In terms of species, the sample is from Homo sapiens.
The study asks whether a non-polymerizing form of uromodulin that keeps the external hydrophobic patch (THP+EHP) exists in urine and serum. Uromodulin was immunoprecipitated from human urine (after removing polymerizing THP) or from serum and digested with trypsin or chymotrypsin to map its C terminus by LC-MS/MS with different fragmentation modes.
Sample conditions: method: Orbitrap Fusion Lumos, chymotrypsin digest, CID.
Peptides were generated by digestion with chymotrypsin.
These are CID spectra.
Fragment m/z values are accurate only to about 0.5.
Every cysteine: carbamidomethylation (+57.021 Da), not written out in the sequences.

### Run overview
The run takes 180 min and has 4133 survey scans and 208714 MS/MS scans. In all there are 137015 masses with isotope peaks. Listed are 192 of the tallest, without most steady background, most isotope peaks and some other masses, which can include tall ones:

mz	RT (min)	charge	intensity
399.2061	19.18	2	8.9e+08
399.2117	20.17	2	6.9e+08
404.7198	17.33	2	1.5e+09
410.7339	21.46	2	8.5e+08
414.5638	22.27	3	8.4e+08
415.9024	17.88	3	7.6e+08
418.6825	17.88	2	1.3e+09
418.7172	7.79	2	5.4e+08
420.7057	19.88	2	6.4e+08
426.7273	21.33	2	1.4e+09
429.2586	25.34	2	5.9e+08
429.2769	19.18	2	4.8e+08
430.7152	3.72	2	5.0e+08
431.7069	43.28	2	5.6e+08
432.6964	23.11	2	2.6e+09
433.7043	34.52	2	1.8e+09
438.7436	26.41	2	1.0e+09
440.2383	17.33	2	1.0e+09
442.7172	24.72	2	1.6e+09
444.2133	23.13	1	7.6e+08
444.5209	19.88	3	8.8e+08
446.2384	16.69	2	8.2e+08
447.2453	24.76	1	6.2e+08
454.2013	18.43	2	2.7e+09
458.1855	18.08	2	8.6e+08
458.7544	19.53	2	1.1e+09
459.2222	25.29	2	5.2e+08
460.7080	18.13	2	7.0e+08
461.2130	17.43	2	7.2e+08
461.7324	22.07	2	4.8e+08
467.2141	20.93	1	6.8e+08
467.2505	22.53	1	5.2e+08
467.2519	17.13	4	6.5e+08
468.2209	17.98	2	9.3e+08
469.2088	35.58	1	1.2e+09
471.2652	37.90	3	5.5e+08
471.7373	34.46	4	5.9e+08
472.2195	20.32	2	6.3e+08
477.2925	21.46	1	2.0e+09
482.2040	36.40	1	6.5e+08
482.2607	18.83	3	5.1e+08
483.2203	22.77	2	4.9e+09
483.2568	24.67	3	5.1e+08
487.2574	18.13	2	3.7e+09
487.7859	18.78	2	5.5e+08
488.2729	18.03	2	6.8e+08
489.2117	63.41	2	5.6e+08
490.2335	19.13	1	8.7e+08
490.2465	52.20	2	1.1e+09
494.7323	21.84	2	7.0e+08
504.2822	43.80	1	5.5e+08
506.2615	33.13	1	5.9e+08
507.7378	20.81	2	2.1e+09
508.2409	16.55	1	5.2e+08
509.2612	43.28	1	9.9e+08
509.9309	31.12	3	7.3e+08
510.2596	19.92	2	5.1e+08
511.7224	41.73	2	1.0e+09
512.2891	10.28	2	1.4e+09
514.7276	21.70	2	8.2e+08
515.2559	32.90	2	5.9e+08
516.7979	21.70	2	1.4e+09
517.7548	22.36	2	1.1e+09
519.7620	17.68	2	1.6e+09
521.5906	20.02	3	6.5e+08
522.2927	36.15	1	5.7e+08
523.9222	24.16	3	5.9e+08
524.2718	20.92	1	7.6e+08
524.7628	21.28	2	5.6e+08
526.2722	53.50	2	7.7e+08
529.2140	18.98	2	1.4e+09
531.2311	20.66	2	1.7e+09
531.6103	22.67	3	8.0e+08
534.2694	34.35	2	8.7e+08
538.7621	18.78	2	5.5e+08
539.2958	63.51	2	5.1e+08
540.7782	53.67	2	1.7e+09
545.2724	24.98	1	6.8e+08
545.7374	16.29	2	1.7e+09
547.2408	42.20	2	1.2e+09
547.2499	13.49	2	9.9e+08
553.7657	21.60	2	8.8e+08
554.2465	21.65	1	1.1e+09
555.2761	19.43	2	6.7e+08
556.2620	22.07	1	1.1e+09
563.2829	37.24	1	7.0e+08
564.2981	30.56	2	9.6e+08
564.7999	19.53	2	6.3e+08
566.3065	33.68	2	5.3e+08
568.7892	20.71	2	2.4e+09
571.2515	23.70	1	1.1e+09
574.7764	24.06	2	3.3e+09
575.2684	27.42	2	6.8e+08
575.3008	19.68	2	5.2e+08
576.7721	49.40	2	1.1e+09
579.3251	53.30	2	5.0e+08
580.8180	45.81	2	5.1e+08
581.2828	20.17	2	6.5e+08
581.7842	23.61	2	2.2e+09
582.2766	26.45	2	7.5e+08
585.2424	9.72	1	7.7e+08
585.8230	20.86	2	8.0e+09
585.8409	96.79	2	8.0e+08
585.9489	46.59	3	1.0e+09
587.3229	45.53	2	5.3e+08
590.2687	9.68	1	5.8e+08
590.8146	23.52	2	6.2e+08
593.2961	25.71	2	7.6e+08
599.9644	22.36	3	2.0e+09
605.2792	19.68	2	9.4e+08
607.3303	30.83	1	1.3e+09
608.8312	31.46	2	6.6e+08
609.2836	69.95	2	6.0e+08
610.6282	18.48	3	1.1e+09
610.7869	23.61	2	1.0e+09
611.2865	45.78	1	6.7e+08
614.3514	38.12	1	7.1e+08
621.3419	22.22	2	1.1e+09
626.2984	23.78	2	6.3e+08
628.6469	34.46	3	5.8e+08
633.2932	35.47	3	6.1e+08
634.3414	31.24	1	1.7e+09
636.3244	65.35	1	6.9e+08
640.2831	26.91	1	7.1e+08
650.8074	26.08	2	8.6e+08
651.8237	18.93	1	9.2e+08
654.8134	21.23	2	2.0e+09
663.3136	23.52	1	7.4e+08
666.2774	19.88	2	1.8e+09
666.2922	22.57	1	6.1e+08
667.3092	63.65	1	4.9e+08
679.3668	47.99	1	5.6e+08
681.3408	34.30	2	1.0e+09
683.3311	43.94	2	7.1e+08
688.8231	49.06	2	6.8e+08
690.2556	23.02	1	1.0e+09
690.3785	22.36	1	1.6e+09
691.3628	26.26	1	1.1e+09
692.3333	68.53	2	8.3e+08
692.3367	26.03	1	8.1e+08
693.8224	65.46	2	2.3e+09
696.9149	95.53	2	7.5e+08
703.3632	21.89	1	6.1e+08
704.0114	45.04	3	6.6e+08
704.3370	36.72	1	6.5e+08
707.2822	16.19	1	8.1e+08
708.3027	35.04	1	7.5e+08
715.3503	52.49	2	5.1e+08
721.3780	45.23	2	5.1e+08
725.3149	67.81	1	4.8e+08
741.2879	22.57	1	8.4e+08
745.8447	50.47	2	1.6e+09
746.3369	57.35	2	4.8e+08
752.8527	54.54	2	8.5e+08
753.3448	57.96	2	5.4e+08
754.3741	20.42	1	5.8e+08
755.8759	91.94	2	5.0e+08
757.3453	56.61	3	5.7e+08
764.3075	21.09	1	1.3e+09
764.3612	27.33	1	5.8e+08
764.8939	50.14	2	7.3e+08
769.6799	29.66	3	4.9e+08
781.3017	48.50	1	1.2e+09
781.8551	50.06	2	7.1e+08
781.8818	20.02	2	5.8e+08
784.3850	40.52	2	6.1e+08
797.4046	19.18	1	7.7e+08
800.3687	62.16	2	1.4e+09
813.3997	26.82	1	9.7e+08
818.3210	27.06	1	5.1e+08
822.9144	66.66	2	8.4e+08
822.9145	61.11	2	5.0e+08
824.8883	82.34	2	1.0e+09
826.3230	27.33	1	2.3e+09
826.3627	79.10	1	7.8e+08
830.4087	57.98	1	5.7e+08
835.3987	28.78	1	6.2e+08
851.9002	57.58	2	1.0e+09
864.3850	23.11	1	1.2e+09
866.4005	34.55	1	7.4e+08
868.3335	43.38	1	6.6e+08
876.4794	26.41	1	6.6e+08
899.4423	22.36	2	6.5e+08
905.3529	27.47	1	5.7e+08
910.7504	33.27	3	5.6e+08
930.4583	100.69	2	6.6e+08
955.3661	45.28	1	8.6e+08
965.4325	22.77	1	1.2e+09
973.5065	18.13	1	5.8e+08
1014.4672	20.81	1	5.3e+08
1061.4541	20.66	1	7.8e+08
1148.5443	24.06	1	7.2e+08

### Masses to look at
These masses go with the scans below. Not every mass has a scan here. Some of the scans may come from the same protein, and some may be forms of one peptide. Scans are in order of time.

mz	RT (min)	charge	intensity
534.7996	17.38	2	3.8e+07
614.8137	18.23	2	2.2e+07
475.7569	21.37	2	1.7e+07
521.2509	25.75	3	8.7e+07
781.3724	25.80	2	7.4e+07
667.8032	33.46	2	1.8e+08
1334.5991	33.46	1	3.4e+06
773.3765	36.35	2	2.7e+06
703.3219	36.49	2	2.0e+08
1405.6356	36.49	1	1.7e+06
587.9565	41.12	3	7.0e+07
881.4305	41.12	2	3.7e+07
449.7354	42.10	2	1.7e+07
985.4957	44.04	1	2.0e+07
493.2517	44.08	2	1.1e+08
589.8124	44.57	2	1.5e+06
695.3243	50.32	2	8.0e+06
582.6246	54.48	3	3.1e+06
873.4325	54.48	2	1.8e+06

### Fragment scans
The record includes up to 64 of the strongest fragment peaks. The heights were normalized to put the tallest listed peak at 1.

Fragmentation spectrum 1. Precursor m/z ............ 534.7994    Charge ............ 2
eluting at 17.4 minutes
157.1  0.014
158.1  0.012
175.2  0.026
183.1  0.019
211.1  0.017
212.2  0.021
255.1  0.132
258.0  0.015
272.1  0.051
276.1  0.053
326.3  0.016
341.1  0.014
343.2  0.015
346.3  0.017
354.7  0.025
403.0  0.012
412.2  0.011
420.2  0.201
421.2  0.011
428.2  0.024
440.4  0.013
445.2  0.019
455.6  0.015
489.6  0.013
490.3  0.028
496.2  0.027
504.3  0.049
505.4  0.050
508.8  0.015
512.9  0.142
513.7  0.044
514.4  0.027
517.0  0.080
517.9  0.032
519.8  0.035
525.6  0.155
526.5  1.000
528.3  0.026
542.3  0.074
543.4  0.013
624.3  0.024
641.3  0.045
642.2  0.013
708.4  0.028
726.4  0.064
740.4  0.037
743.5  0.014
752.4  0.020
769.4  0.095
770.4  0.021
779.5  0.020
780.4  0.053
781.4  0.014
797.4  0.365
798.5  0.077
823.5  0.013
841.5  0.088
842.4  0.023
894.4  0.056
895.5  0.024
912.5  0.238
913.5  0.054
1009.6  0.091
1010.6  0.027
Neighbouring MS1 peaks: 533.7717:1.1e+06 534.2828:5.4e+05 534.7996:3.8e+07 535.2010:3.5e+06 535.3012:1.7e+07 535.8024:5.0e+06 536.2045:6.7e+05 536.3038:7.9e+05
Marked peaks: 175.2 [y1]; 272.1 [y2]; 641.3 [y6]; 740.4 [y7]; 841.5 [y8]; 912.5 [y9]; 428.2 [b4]; 542.3 [b5]; 726.4 [b7]; 797.4 [b8]; 624.3 [y6-NH3]; 708.4 [b7-H2O]; 779.5 [b8-H2O]; 780.4 [b8-NH3]; 514.4 [a5]; 769.4 [a8]; 255.1 [y2-NH3 or y5-H2O²⁺]; 525.6 [p-H2O²⁺]; 543.4 [b5+i]; 642.2 [y6+i]; 781.4 [b8-NH3+i]; 798.5 [b8+i]; 842.4 [y8+i]; 913.5 [y9+i]
Hits:
* RATVNPSAPR (prob. 99%)
From: Monocyte differentiation antigen CD14 (CD14, P08571)

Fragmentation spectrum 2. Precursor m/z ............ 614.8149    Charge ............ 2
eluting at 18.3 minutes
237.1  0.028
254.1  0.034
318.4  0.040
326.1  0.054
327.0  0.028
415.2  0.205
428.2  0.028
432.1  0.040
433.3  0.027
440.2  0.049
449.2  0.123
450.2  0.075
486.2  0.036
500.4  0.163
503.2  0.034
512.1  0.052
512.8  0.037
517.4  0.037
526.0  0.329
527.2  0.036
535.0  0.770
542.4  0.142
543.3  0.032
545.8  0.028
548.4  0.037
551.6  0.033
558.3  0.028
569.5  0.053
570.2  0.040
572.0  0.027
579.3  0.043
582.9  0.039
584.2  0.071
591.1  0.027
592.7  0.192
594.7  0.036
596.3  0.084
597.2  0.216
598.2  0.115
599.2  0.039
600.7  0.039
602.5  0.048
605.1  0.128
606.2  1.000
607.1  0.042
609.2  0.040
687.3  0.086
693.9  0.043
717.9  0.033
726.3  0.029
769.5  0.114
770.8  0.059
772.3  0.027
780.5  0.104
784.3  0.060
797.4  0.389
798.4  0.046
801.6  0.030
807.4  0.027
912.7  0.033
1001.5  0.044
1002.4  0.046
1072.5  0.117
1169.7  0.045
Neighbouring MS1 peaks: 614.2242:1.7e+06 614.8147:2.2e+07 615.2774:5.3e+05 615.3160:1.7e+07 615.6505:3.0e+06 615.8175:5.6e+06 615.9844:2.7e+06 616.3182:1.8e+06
Relative to scan 1, the neutral mass is about 160.03 Da heavier. The peaks in common include scan 1's b4, b5, b7 and b8. Shifted by that mass: that scan's y2 to 432.1 (y3 here), y8 to 1001.5 (y9 here), y9 to 1072.5 (y10 here).
Marked peaks: 432.1 [y3]; 503.2 [y4]; 687.3 [y6]; 1001.5 [y9]; 1072.5 [y10]; 428.2 [b4]; 542.4 [b5]; 726.3 [b7]; 797.4 [b8]; 526.0 [b10²⁺]; 415.2 [y3-NH3]; 486.2 [y4-NH3]; 784.3 [y7-NH3]; 780.5 [b8-NH3]; 769.5 [a8]; 606.2 [p-H2O²⁺]; 543.3 [b5+i]; 798.4 [b8+i]
Hits:
* RATVNPSAPRC (prob. 99%)
From: Monocyte differentiation antigen CD14 (CD14, P08571)

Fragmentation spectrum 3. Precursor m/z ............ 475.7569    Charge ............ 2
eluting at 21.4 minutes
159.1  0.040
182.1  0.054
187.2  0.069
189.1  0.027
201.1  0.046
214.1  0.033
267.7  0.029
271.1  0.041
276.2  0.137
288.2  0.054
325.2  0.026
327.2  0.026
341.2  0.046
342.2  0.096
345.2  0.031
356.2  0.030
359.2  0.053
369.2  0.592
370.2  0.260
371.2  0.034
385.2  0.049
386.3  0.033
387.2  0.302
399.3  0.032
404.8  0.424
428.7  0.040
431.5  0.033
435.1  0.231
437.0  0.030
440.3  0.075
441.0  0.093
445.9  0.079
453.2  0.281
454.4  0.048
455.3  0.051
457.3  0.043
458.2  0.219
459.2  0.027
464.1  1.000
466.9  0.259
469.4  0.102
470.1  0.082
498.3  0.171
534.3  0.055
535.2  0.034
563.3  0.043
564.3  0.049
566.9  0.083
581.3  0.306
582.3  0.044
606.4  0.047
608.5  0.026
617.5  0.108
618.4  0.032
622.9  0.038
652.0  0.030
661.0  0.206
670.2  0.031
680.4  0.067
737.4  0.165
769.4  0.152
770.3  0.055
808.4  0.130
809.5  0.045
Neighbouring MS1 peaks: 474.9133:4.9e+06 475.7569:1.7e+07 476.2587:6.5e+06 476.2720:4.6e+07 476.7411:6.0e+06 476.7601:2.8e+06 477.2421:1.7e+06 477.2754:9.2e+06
Marked peaks: 356.2 [y3]; 453.2 [y4]; 581.3 [y5]; 680.4 [y6]; 737.4 [y7]; 369.2 [y7²⁺]; 808.4 [y8]; 404.8 [y8²⁺]; 440.3 [y9²⁺]; 214.1 [b3]; 271.1 [b4]; 498.3 [b6]; 201.1 [y2-H2O]; 563.3 [y5-H2O]; 564.3 [y5-NH3]; 342.2 [a5]; 466.9 [p-H2O²⁺]; 454.4 [y4+i]; 582.3 [y5+i]; 809.5 [y8+i]
Hits:
* AAAGVQPHSL (prob. 99%)
From: Monocyte differentiation antigen CD14 (CD14, P08571)

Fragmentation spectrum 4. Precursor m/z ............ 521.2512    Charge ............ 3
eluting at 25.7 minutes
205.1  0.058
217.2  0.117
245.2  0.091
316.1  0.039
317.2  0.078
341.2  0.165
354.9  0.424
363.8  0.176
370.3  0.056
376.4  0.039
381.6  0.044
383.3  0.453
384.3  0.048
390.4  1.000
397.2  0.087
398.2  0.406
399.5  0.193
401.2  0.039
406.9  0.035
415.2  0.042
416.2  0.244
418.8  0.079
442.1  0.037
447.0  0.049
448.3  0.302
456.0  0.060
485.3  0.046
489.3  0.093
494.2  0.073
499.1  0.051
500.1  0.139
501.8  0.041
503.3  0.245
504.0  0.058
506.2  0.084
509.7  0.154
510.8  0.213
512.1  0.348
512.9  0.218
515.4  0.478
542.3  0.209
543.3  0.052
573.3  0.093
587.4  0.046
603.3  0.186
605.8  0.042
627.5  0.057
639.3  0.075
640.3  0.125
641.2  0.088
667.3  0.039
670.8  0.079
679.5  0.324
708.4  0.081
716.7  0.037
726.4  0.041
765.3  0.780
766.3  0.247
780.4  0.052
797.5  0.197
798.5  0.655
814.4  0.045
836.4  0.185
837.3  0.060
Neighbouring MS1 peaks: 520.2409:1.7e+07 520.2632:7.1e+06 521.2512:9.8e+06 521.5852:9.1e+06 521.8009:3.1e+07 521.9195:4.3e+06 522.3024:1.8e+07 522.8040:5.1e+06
Against scan 2, the neutral mass is about 333.12 Da heavier. Shared peaks include that scan's b5, b7 and b8. Moved by the same mass: that scan's y3 to 765.3 (y5 here), y4 to 836.4 (y6 here).
Marked peaks: 205.1 [y1]; 512.1 [y3]; 765.3 [y5]; 383.3 [y5²⁺]; 836.4 [y6]; 418.8 [y6²⁺]; 510.8 [y8²⁺]; 542.3 [b5]; 726.4 [b7]; 363.8 [b7²⁺]; 797.5 [b8]; 605.8 [b11²⁺]; 679.5 [b12²⁺]; 494.2 [y3-H2O]; 708.4 [b7-H2O]; 354.9 [b7-H2O²⁺]; 780.4 [b8-NH3]; 390.4 [b8-H2O²⁺]; 515.4 [p-H2O³⁺]; 543.3 [b5+i]; 766.3 [y5+i]; 837.3 [y6+i]
Hits:
* RATVNPSAPRCM[Oxidation]W (prob. 99%)
From: Monocyte differentiation antigen CD14 (CD14, P08571)

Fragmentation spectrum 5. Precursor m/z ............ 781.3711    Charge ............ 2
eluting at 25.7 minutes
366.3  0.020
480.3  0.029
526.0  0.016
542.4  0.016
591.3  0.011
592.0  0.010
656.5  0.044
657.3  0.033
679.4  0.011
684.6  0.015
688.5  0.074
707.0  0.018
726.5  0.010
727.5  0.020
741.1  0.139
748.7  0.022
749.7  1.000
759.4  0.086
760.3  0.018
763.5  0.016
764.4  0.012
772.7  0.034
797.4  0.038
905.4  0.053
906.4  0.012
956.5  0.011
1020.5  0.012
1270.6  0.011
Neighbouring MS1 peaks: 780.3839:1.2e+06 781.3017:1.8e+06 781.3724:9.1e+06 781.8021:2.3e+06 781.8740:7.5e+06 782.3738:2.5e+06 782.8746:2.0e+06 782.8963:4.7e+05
Marked peaks: 797.4 [b8]; 905.4 [y7-H2O]
Hits:
* RATVNPSAPRCM[Oxidation]W (prob. 90%)
From: Monocyte differentiation antigen CD14 (CD14, P08571)

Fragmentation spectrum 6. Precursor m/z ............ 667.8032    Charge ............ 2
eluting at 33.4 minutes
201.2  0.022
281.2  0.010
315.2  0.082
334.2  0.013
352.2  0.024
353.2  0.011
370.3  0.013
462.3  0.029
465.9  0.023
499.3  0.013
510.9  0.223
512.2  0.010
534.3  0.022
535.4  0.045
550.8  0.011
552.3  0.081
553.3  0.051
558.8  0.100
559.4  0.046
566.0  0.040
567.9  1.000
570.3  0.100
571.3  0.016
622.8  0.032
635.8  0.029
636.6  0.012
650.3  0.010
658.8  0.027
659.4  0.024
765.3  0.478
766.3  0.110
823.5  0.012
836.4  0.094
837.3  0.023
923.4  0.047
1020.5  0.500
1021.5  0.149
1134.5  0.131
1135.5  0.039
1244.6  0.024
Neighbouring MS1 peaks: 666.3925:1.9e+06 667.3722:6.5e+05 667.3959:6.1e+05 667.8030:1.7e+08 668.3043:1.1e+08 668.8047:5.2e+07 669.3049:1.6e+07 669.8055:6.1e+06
Relative to scan 4, the neutral mass is about 227.14 Da lighter. Recurring here: that scan's y3, y5, y6 and y8²⁺. Moved by the same mass, divided by the ion's charge: scan 4's b5 to 315.2 (b3 here), b7 to 499.3 (b5 here), b8 to 570.3 (b6 here), b12²⁺ to 566.0 (b10²⁺ here).
Marked peaks: 352.2 [y2]; 512.2 [y3]; 765.3 [y5]; 836.4 [y6]; 923.4 [y7]; 462.3 [y7²⁺]; 1020.5 [y8]; 510.9 [y8²⁺]; 1134.5 [y9]; 567.9 [y9²⁺]; 201.2 [b2]; 315.2 [b3]; 499.3 [b5]; 570.3 [b6]; 823.5 [b8]; 566.0 [b10²⁺]; 334.2 [y2-H2O]; 558.8 [y9-H2O²⁺]; 552.3 [b6-H2O]; 658.8 [p-H2O²⁺]; 571.3 [b6+i]; 766.3 [y5+i]; 837.3 [y6+i]; 1021.5 [y8+i]; 1135.5 [y9+i]
Hits:
* TVNPSAPRCM[Oxidation]W (prob. 99%)
From: Monocyte differentiation antigen CD14 (CD14, P08571)

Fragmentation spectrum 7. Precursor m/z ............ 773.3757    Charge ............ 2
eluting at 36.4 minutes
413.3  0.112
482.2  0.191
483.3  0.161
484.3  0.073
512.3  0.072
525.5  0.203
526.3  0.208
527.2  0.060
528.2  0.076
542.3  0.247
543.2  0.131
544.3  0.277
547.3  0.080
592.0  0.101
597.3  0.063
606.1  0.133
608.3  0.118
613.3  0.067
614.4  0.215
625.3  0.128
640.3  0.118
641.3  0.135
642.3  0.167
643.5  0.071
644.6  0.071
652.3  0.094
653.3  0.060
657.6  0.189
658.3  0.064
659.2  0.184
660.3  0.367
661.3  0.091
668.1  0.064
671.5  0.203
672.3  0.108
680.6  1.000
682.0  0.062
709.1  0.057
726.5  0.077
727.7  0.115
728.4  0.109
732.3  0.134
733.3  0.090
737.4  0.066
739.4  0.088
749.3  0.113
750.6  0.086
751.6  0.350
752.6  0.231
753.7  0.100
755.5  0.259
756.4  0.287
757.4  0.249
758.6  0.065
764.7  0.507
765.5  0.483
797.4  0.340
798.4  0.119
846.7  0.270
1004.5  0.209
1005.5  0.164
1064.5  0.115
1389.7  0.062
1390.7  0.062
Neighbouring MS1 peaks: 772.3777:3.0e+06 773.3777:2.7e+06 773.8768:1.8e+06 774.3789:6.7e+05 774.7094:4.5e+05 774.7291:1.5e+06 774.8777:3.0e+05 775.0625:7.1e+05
Relative to scan 4, this peptide measures about 15.99 Da lighter. Recurring here: that scan's b5, b7, b8 and b11²⁺. Moved by the same mass, divided by the ion's charge: scan 4's b12²⁺ to 671.5, y5 to 749.3.
Marked peaks: 652.3 [y4]; 749.3 [y5]; 1004.5 [y8]; 660.3 [y11²⁺]; 1389.7 [y12]; 542.3 [b5]; 726.5 [b7]; 797.4 [b8]; 606.1 [b11²⁺]; 671.5 [b12²⁺]; 732.3 [y5-NH3]; 764.7 [p-H2O²⁺]; 798.4 [b8+i]; 1005.5 [y8+i]; 1390.7 [y12+i]
Hits:
* RATVNPSAPRCMW (prob. 99%)
From: Monocyte differentiation antigen CD14 (CD14, P08571)

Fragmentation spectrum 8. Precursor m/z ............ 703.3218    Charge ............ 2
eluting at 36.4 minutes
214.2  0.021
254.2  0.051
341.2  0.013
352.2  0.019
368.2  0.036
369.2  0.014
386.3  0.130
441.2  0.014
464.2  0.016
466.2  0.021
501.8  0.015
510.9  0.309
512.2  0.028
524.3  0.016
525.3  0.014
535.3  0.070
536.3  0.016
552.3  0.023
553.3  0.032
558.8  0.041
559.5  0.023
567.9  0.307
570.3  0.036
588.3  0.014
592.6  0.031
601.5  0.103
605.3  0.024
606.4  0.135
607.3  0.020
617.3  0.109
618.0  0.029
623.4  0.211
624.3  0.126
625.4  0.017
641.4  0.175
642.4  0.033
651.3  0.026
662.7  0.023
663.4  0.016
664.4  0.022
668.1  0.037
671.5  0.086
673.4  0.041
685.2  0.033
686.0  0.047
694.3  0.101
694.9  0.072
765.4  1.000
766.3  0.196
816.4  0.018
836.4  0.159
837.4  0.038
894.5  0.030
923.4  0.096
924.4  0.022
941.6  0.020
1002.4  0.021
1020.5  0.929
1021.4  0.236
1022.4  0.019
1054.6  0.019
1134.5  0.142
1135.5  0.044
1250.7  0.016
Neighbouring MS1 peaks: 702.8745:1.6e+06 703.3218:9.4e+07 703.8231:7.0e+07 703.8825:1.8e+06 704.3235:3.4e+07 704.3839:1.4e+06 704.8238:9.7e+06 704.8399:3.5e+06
Relative to scan 6, the neutral mass is about 71.04 Da heavier. The peaks in common include scan 6's y3, y5, y6, y7, y8, y8²⁺, y9 and y9²⁺. Shifted by that mass, divided by the ion's charge: scan 6's b3 to 386.3 (b4 here), b5 to 570.3 (b6 here), b6 to 641.4 (b7 here), b8 to 894.5 (b9 here), b10²⁺ to 601.5 (b11²⁺ here).
Marked peaks: 352.2 [y2]; 512.2 [y3]; 765.4 [y5]; 836.4 [y6]; 923.4 [y7]; 1020.5 [y8]; 510.9 [y8²⁺]; 1134.5 [y9]; 567.9 [y9²⁺]; 617.3 [y10²⁺]; 386.3 [b4]; 570.3 [b6]; 641.4 [b7]; 894.5 [b9]; 1054.6 [b10]; 601.5 [b11²⁺]; 651.3 [y4-NH3]; 1002.4 [y8-H2O]; 558.8 [y9-H2O²⁺]; 254.2 [b3-H2O]; 368.2 [b4-H2O]; 466.2 [b5-NH3]; 552.3 [b6-H2O]; 553.3 [b6-NH3]; 623.4 [b7-H2O]; 694.3 [p-H2O²⁺]; 642.4 [b7+i]; 766.3 [y5+i]; 837.4 [y6+i]; 924.4 [y7+i]; 1021.4 [y8+i]; 1135.5 [y9+i]
Hits:
* ATVNPSAPRCM[Oxidation]W (prob. 99%)
From: Monocyte differentiation antigen CD14 (CD14, P08571)

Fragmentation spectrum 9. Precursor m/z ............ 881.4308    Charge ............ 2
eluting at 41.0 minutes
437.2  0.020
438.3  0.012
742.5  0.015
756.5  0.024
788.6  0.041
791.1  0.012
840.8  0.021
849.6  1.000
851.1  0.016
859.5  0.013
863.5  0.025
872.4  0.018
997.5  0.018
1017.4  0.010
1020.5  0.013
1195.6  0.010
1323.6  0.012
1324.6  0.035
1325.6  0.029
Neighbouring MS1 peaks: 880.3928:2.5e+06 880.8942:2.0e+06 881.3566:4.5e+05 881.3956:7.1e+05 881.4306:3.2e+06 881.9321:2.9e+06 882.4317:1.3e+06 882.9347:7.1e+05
Marked peaks: 742.5 [b7]; 997.5 [b10]
Hits:
* SLRATVNPSAPRCM[Oxidation]W (prob. 60%)
From: Monocyte differentiation antigen CD14 (CD14, P08571), if the peptide is right

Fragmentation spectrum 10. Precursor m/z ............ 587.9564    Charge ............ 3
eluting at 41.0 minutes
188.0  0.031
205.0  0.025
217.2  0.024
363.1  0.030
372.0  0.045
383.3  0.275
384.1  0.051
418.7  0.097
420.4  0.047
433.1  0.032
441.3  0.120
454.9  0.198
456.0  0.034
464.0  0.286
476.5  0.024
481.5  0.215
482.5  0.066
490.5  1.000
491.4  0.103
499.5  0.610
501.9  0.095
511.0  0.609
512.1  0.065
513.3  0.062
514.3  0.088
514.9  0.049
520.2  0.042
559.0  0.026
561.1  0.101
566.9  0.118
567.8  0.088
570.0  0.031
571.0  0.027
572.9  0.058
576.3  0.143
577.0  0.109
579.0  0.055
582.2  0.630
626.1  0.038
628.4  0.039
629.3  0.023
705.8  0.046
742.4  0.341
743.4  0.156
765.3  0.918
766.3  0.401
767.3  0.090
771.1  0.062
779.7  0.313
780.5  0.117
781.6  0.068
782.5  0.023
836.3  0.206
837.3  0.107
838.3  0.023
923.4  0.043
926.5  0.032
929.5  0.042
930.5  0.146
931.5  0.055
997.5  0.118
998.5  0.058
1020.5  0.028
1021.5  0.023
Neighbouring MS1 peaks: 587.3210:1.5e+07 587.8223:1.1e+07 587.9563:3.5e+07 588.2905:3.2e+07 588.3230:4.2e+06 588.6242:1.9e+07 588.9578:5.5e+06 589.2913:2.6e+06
Relative to scan 4, the neutral mass is about 200.12 Da heavier. Shared peaks include that scan's y1, y5, y5²⁺, y6, y6²⁺ and y8²⁺. Moved by the same mass, divided by the ion's charge: that scan's b5 to 742.4 (b7 here), b7 to 926.5 (b9 here), b7²⁺ to 464.0 (b9²⁺ here), b8 to 997.5 (b10 here), b12²⁺ to 779.7 (b14²⁺ here).
Marked peaks: 205.0 [y1]; 765.3 [y5]; 383.3 [y5²⁺]; 836.3 [y6]; 418.7 [y6²⁺]; 923.4 [y7]; 1020.5 [y8]; 511.0 [y8²⁺]; 628.4 [b6]; 742.4 [b7]; 420.4 [b8²⁺]; 926.5 [b9]; 464.0 [b9²⁺]; 997.5 [b10]; 499.5 [b10²⁺]; 626.1 [b12²⁺]; 779.7 [b14²⁺]; 501.9 [y8-H2O²⁺]; 454.9 [b9-H2O²⁺]; 490.5 [b10-H2O²⁺]; 582.2 [p-H2O³⁺]; 743.4 [b7+i]; 766.3 [y5+i]; 837.3 [y6+i]; 998.5 [b10+i]; 1021.5 [y8+i]
Hits:
* SLRATVNPSAPRCM[Oxidation]W (prob. 99%)
From: Monocyte differentiation antigen CD14 (CD14, P08571)

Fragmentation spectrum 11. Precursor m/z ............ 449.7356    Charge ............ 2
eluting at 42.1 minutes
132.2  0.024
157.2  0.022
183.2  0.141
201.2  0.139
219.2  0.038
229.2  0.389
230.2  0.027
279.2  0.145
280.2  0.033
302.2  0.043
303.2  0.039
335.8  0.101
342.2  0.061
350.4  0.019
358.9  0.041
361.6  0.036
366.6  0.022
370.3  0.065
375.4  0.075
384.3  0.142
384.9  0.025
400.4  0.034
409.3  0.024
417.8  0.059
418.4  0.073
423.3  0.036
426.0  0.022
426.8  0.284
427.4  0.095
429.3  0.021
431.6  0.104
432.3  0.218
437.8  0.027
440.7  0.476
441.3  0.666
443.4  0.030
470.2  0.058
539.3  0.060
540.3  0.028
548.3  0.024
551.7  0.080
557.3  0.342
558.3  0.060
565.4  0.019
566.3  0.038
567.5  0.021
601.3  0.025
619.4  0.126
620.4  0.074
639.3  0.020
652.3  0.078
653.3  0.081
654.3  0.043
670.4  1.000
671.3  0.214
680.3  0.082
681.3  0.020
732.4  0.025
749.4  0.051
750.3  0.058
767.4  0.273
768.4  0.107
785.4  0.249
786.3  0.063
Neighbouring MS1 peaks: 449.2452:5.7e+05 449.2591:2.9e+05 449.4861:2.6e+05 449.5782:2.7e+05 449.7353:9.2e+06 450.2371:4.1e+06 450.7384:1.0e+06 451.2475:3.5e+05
Marked peaks: 132.2 [y1]; 219.2 [y2]; 470.2 [y4]; 557.3 [y5]; 279.2 [y5²⁺]; 670.4 [y6]; 335.8 [y6²⁺]; 785.4 [y7]; 229.2 [b2]; 342.2 [b3]; 429.3 [b4]; 566.3 [b5]; 680.3 [b6]; 767.4 [b7]; 539.3 [y5-H2O]; 653.3 [y6-NH3]; 548.3 [b5-H2O]; 749.4 [b7-H2O]; 750.3 [b7-NH3]; 201.2 [a2 or y2-H2O]; 384.3 [b7²⁺ or y7-H2O²⁺]; 440.7 [p-H2O²⁺]; 558.3 [y5+i]; 654.3 [y6-NH3+i]; 671.3 [y6+i]; 681.3 [b6+i]; 786.3 [y7+i]
Hits:
* LDLSHNSL (prob. 95%)
* LDLSHNSI (prob. 5%)
From: Monocyte differentiation antigen CD14 (CD14, P08571) (or a close relative)

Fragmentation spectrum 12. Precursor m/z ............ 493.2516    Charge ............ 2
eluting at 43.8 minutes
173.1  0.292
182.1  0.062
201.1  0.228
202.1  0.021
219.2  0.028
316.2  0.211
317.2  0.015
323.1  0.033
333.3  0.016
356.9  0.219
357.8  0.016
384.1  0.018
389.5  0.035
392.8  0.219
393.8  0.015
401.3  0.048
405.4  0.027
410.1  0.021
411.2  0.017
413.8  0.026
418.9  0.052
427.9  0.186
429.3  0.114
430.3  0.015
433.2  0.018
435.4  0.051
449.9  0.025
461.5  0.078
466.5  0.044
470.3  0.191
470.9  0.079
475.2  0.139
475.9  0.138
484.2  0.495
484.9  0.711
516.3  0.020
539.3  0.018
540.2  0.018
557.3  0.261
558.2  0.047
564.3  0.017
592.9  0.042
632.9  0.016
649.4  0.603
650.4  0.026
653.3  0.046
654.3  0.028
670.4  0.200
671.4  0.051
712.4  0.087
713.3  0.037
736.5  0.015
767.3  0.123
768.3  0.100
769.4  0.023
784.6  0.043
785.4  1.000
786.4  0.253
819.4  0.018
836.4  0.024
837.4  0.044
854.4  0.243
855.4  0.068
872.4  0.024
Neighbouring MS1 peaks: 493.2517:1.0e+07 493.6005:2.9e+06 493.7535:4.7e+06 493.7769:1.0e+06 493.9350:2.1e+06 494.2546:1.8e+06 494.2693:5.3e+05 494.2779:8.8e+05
Compared with scan 11, the neutral mass is about 87.03 Da heavier. Shared peaks include that scan's y2, y4, y5, y6 and y7. Shifted by that mass: scan 11's b2 to 316.2 (b3 here), b3 to 429.3 (b4 here), b4 to 516.3 (b5 here), b6 to 767.3 (b7 here), b7 to 854.4 (b8 here).
Marked peaks: 219.2 [y2]; 470.3 [y4]; 557.3 [y5]; 670.4 [y6]; 785.4 [y7]; 449.9 [y8²⁺]; 201.1 [b2]; 316.2 [b3]; 429.3 [b4]; 516.3 [b5]; 767.3 [b7]; 854.4 [b8]; 427.9 [b8²⁺]; 539.3 [y5-H2O]; 836.4 [b8-H2O]; 837.4 [b8-NH3]; 173.1 [a2]; 401.3 [a4]; 484.2 [p-H2O²⁺]; 430.3 [b4+i]; 558.2 [y5+i]; 671.4 [y6+i]; 786.4 [y7+i]; 855.4 [b8+i]
Hits:
* SLDLSHNSL (prob. 99%)
From: Monocyte differentiation antigen CD14 (CD14, P08571)

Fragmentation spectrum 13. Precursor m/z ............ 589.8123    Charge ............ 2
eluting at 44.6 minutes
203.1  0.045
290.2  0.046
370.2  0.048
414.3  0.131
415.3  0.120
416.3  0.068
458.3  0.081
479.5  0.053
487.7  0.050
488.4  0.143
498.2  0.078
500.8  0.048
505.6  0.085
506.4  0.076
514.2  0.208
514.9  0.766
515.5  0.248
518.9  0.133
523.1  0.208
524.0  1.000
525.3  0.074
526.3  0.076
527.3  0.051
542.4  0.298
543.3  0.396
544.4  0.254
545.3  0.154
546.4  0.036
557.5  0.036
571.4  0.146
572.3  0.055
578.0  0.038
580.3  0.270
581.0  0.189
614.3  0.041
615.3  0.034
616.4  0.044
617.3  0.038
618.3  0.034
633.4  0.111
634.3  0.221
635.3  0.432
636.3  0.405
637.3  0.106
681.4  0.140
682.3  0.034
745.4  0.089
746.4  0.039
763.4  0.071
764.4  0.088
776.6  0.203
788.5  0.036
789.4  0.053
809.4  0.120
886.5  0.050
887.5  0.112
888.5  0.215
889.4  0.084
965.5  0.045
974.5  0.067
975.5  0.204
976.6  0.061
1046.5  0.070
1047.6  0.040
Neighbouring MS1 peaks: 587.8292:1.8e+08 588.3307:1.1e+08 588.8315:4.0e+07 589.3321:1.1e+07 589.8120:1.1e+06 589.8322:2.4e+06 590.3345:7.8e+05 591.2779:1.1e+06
Marked peaks: 681.4 [y6]; 809.4 [y7]; 965.5 [y9]; 518.9 [y10²⁺]; 370.2 [b5]; 498.2 [b6]; 635.3 [b7]; 526.3 [y5-H2O]; 581.0 [p-H2O²⁺]; 682.3 [y6+i]
Hits:
* AAAGVQHPSLDL (prob. 50%)

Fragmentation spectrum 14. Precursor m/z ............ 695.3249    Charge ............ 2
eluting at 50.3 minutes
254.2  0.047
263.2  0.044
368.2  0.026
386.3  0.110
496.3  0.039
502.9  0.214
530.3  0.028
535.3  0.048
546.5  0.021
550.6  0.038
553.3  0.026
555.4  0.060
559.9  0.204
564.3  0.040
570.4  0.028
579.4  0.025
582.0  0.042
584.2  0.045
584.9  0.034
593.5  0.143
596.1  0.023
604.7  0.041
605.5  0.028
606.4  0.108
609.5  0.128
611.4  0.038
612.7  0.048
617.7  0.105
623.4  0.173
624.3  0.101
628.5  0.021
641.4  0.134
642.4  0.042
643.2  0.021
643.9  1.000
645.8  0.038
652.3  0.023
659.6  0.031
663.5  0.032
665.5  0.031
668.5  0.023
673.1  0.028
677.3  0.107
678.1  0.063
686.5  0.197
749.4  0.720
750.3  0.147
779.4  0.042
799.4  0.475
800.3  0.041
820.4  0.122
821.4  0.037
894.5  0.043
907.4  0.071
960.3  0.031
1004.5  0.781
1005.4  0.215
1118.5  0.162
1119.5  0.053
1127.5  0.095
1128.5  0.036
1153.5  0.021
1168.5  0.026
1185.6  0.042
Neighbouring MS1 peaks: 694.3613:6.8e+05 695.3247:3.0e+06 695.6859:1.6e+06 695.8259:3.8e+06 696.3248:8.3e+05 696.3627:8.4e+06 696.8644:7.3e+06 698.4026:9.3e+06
Compared with scan 8, the neutral mass is about 15.99 Da lighter. Recurring here: that scan's b4, b6, b7 and b9. Moved by the same mass, divided by the ion's charge: that scan's b11²⁺ to 593.5, y3 to 496.3, y5 to 749.4, y6 to 820.4, y7 to 907.4.
Marked peaks: 496.3 [y3]; 652.3 [y4]; 749.4 [y5]; 820.4 [y6]; 907.4 [y7]; 1004.5 [y8]; 502.9 [y8²⁺]; 1118.5 [y9]; 559.9 [y9²⁺]; 609.5 [y10²⁺]; 386.3 [b4]; 570.4 [b6]; 641.4 [b7]; 894.5 [b9]; 1185.6 [b11]; 593.5 [b11²⁺]; 254.2 [b3-H2O]; 368.2 [b4-H2O]; 553.3 [b6-NH3]; 623.4 [b7-H2O]; 1168.5 [b11-NH3]; 686.5 [p-H2O²⁺]; 642.4 [b7+i]; 750.3 [y5+i]; 821.4 [y6+i]; 1005.4 [y8+i]; 1119.5 [y9+i]
Hits:
* ATVNPSAPRCMW (prob. 99%)
From: Monocyte differentiation antigen CD14 (CD14, P08571)

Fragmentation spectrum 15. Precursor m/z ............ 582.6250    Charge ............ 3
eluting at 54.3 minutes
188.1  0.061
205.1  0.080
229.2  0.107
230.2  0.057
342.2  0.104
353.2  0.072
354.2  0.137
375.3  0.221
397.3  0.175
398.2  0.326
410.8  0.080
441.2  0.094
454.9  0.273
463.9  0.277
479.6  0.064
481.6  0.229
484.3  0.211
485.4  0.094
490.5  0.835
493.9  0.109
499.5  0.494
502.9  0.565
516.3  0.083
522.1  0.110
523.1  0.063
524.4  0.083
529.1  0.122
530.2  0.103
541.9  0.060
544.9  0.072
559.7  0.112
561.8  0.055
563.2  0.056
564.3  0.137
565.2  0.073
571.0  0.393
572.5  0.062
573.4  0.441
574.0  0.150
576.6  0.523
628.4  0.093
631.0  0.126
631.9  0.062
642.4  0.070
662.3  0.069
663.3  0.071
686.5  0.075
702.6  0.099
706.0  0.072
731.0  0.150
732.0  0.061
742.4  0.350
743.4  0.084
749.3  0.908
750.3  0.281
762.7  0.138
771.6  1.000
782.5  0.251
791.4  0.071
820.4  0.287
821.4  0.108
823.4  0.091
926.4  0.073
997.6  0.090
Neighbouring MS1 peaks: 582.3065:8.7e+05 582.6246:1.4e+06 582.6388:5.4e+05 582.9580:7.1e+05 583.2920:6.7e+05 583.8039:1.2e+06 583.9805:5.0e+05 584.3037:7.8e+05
Compared with scan 10, the neutral mass is about 15.99 Da lighter. The peaks in common include scan 10's b6, b7, b9, b9²⁺, b10, b10²⁺ and y1. Shifted by that mass, divided by the ion's charge: scan 10's b14²⁺ to 771.6, y5 to 749.3, y5²⁺ to 375.3, y6 to 820.4, y6²⁺ to 410.8.
Marked peaks: 205.1 [y1]; 749.3 [y5]; 375.3 [y5²⁺]; 820.4 [y6]; 410.8 [y6²⁺]; 502.9 [y8²⁺]; 559.7 [y9²⁺]; 529.1 [b5]; 628.4 [b6]; 742.4 [b7]; 926.4 [b9]; 463.9 [b9²⁺]; 997.6 [b10]; 499.5 [b10²⁺]; 706.0 [b13²⁺]; 771.6 [b14²⁺]; 493.9 [y8-H2O²⁺]; 686.5 [y12-H2O²⁺]; 490.5 [b10-H2O²⁺]; 576.6 [p-H2O³⁺]; 743.4 [b7+i]; 750.3 [y5+i]; 821.4 [y6+i]
Hits:
* SLRATVNPSAPRCMW (prob. 99%)
From: Monocyte differentiation antigen CD14 (CD14, P08571)

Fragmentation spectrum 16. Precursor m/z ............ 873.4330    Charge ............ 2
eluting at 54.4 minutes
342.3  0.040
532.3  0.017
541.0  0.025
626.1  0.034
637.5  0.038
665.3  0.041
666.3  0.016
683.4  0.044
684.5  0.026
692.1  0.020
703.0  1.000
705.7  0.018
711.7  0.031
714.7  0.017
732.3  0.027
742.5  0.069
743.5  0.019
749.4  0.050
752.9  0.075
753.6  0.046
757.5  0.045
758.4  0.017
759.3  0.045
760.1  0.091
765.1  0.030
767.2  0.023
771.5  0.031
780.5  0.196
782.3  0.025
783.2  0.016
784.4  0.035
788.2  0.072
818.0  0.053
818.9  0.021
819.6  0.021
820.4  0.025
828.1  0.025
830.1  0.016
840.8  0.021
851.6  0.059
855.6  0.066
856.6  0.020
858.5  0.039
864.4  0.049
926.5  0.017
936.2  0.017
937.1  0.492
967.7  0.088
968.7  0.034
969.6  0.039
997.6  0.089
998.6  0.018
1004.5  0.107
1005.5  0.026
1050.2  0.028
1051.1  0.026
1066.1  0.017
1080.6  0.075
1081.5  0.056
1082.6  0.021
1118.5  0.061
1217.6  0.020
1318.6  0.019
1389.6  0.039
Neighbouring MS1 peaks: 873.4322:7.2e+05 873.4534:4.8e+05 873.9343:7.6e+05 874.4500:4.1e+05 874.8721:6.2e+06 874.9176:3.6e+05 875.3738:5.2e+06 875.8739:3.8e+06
The same neutral mass as scan 15, at another charge and at about the same time. The peaks in common include scan 15's b7, b9, b10, y5 and y6.
Marked peaks: 749.4 [y5]; 820.4 [y6]; 1004.5 [y8]; 1118.5 [y9]; 1389.6 [y12]; 742.5 [b7]; 926.5 [b9]; 997.6 [b10]; 732.3 [y5-NH3]; 969.6 [a10]; 743.5 [b7+i]; 998.6 [b10+i]; 1005.5 [y8+i]
Hits:
* SLRATVNPSAPRCMW (prob. 90%)
From: Monocyte differentiation antigen CD14 (CD14, P08571)

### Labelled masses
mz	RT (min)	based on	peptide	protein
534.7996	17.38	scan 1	RATVNPSAPR	CD14
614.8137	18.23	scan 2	RATVNPSAPRC	CD14
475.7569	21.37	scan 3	AAAGVQPHSL	CD14
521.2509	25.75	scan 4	RATVNPSAPRCM[Oxidation]W	CD14
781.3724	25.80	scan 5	RATVNPSAPRCM[Oxidation]W	CD14
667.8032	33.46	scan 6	TVNPSAPRCM[Oxidation]W	CD14
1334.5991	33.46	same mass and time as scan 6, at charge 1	TVNPSAPRCM[Oxidation]W	CD14
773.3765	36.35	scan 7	RATVNPSAPRCMW	CD14
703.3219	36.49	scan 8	ATVNPSAPRCM[Oxidation]W	CD14
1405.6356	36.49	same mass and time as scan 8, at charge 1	ATVNPSAPRCM[Oxidation]W	CD14
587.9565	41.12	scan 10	SLRATVNPSAPRCM[Oxidation]W	CD14
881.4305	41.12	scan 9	SLRATVNPSAPRCM[Oxidation]W (uncertain)	CD14, if the peptide is right
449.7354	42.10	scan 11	LDLSHNSL	CD14 (or a close relative)
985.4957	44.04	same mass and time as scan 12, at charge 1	SLDLSHNSL	CD14
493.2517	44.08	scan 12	SLDLSHNSL	CD14
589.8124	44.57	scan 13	AAAGVQHPSLDL (only a guess)	-
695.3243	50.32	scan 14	ATVNPSAPRCMW	CD14
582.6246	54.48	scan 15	SLRATVNPSAPRCMW	CD14
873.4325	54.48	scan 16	SLRATVNPSAPRCMW	CD14

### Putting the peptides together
- Scans 1, 2, 3, 4, 5, 6, 7, 8, 10, 11, 12, 14, 15 and 16: 9 peptides of Monocyte differentiation antigen CD14 (CD14, P08571). These scans cover residues 245-274 of its 375 residues. 1 of the peptides could also come from a close relative. Scan 9 may belong here too.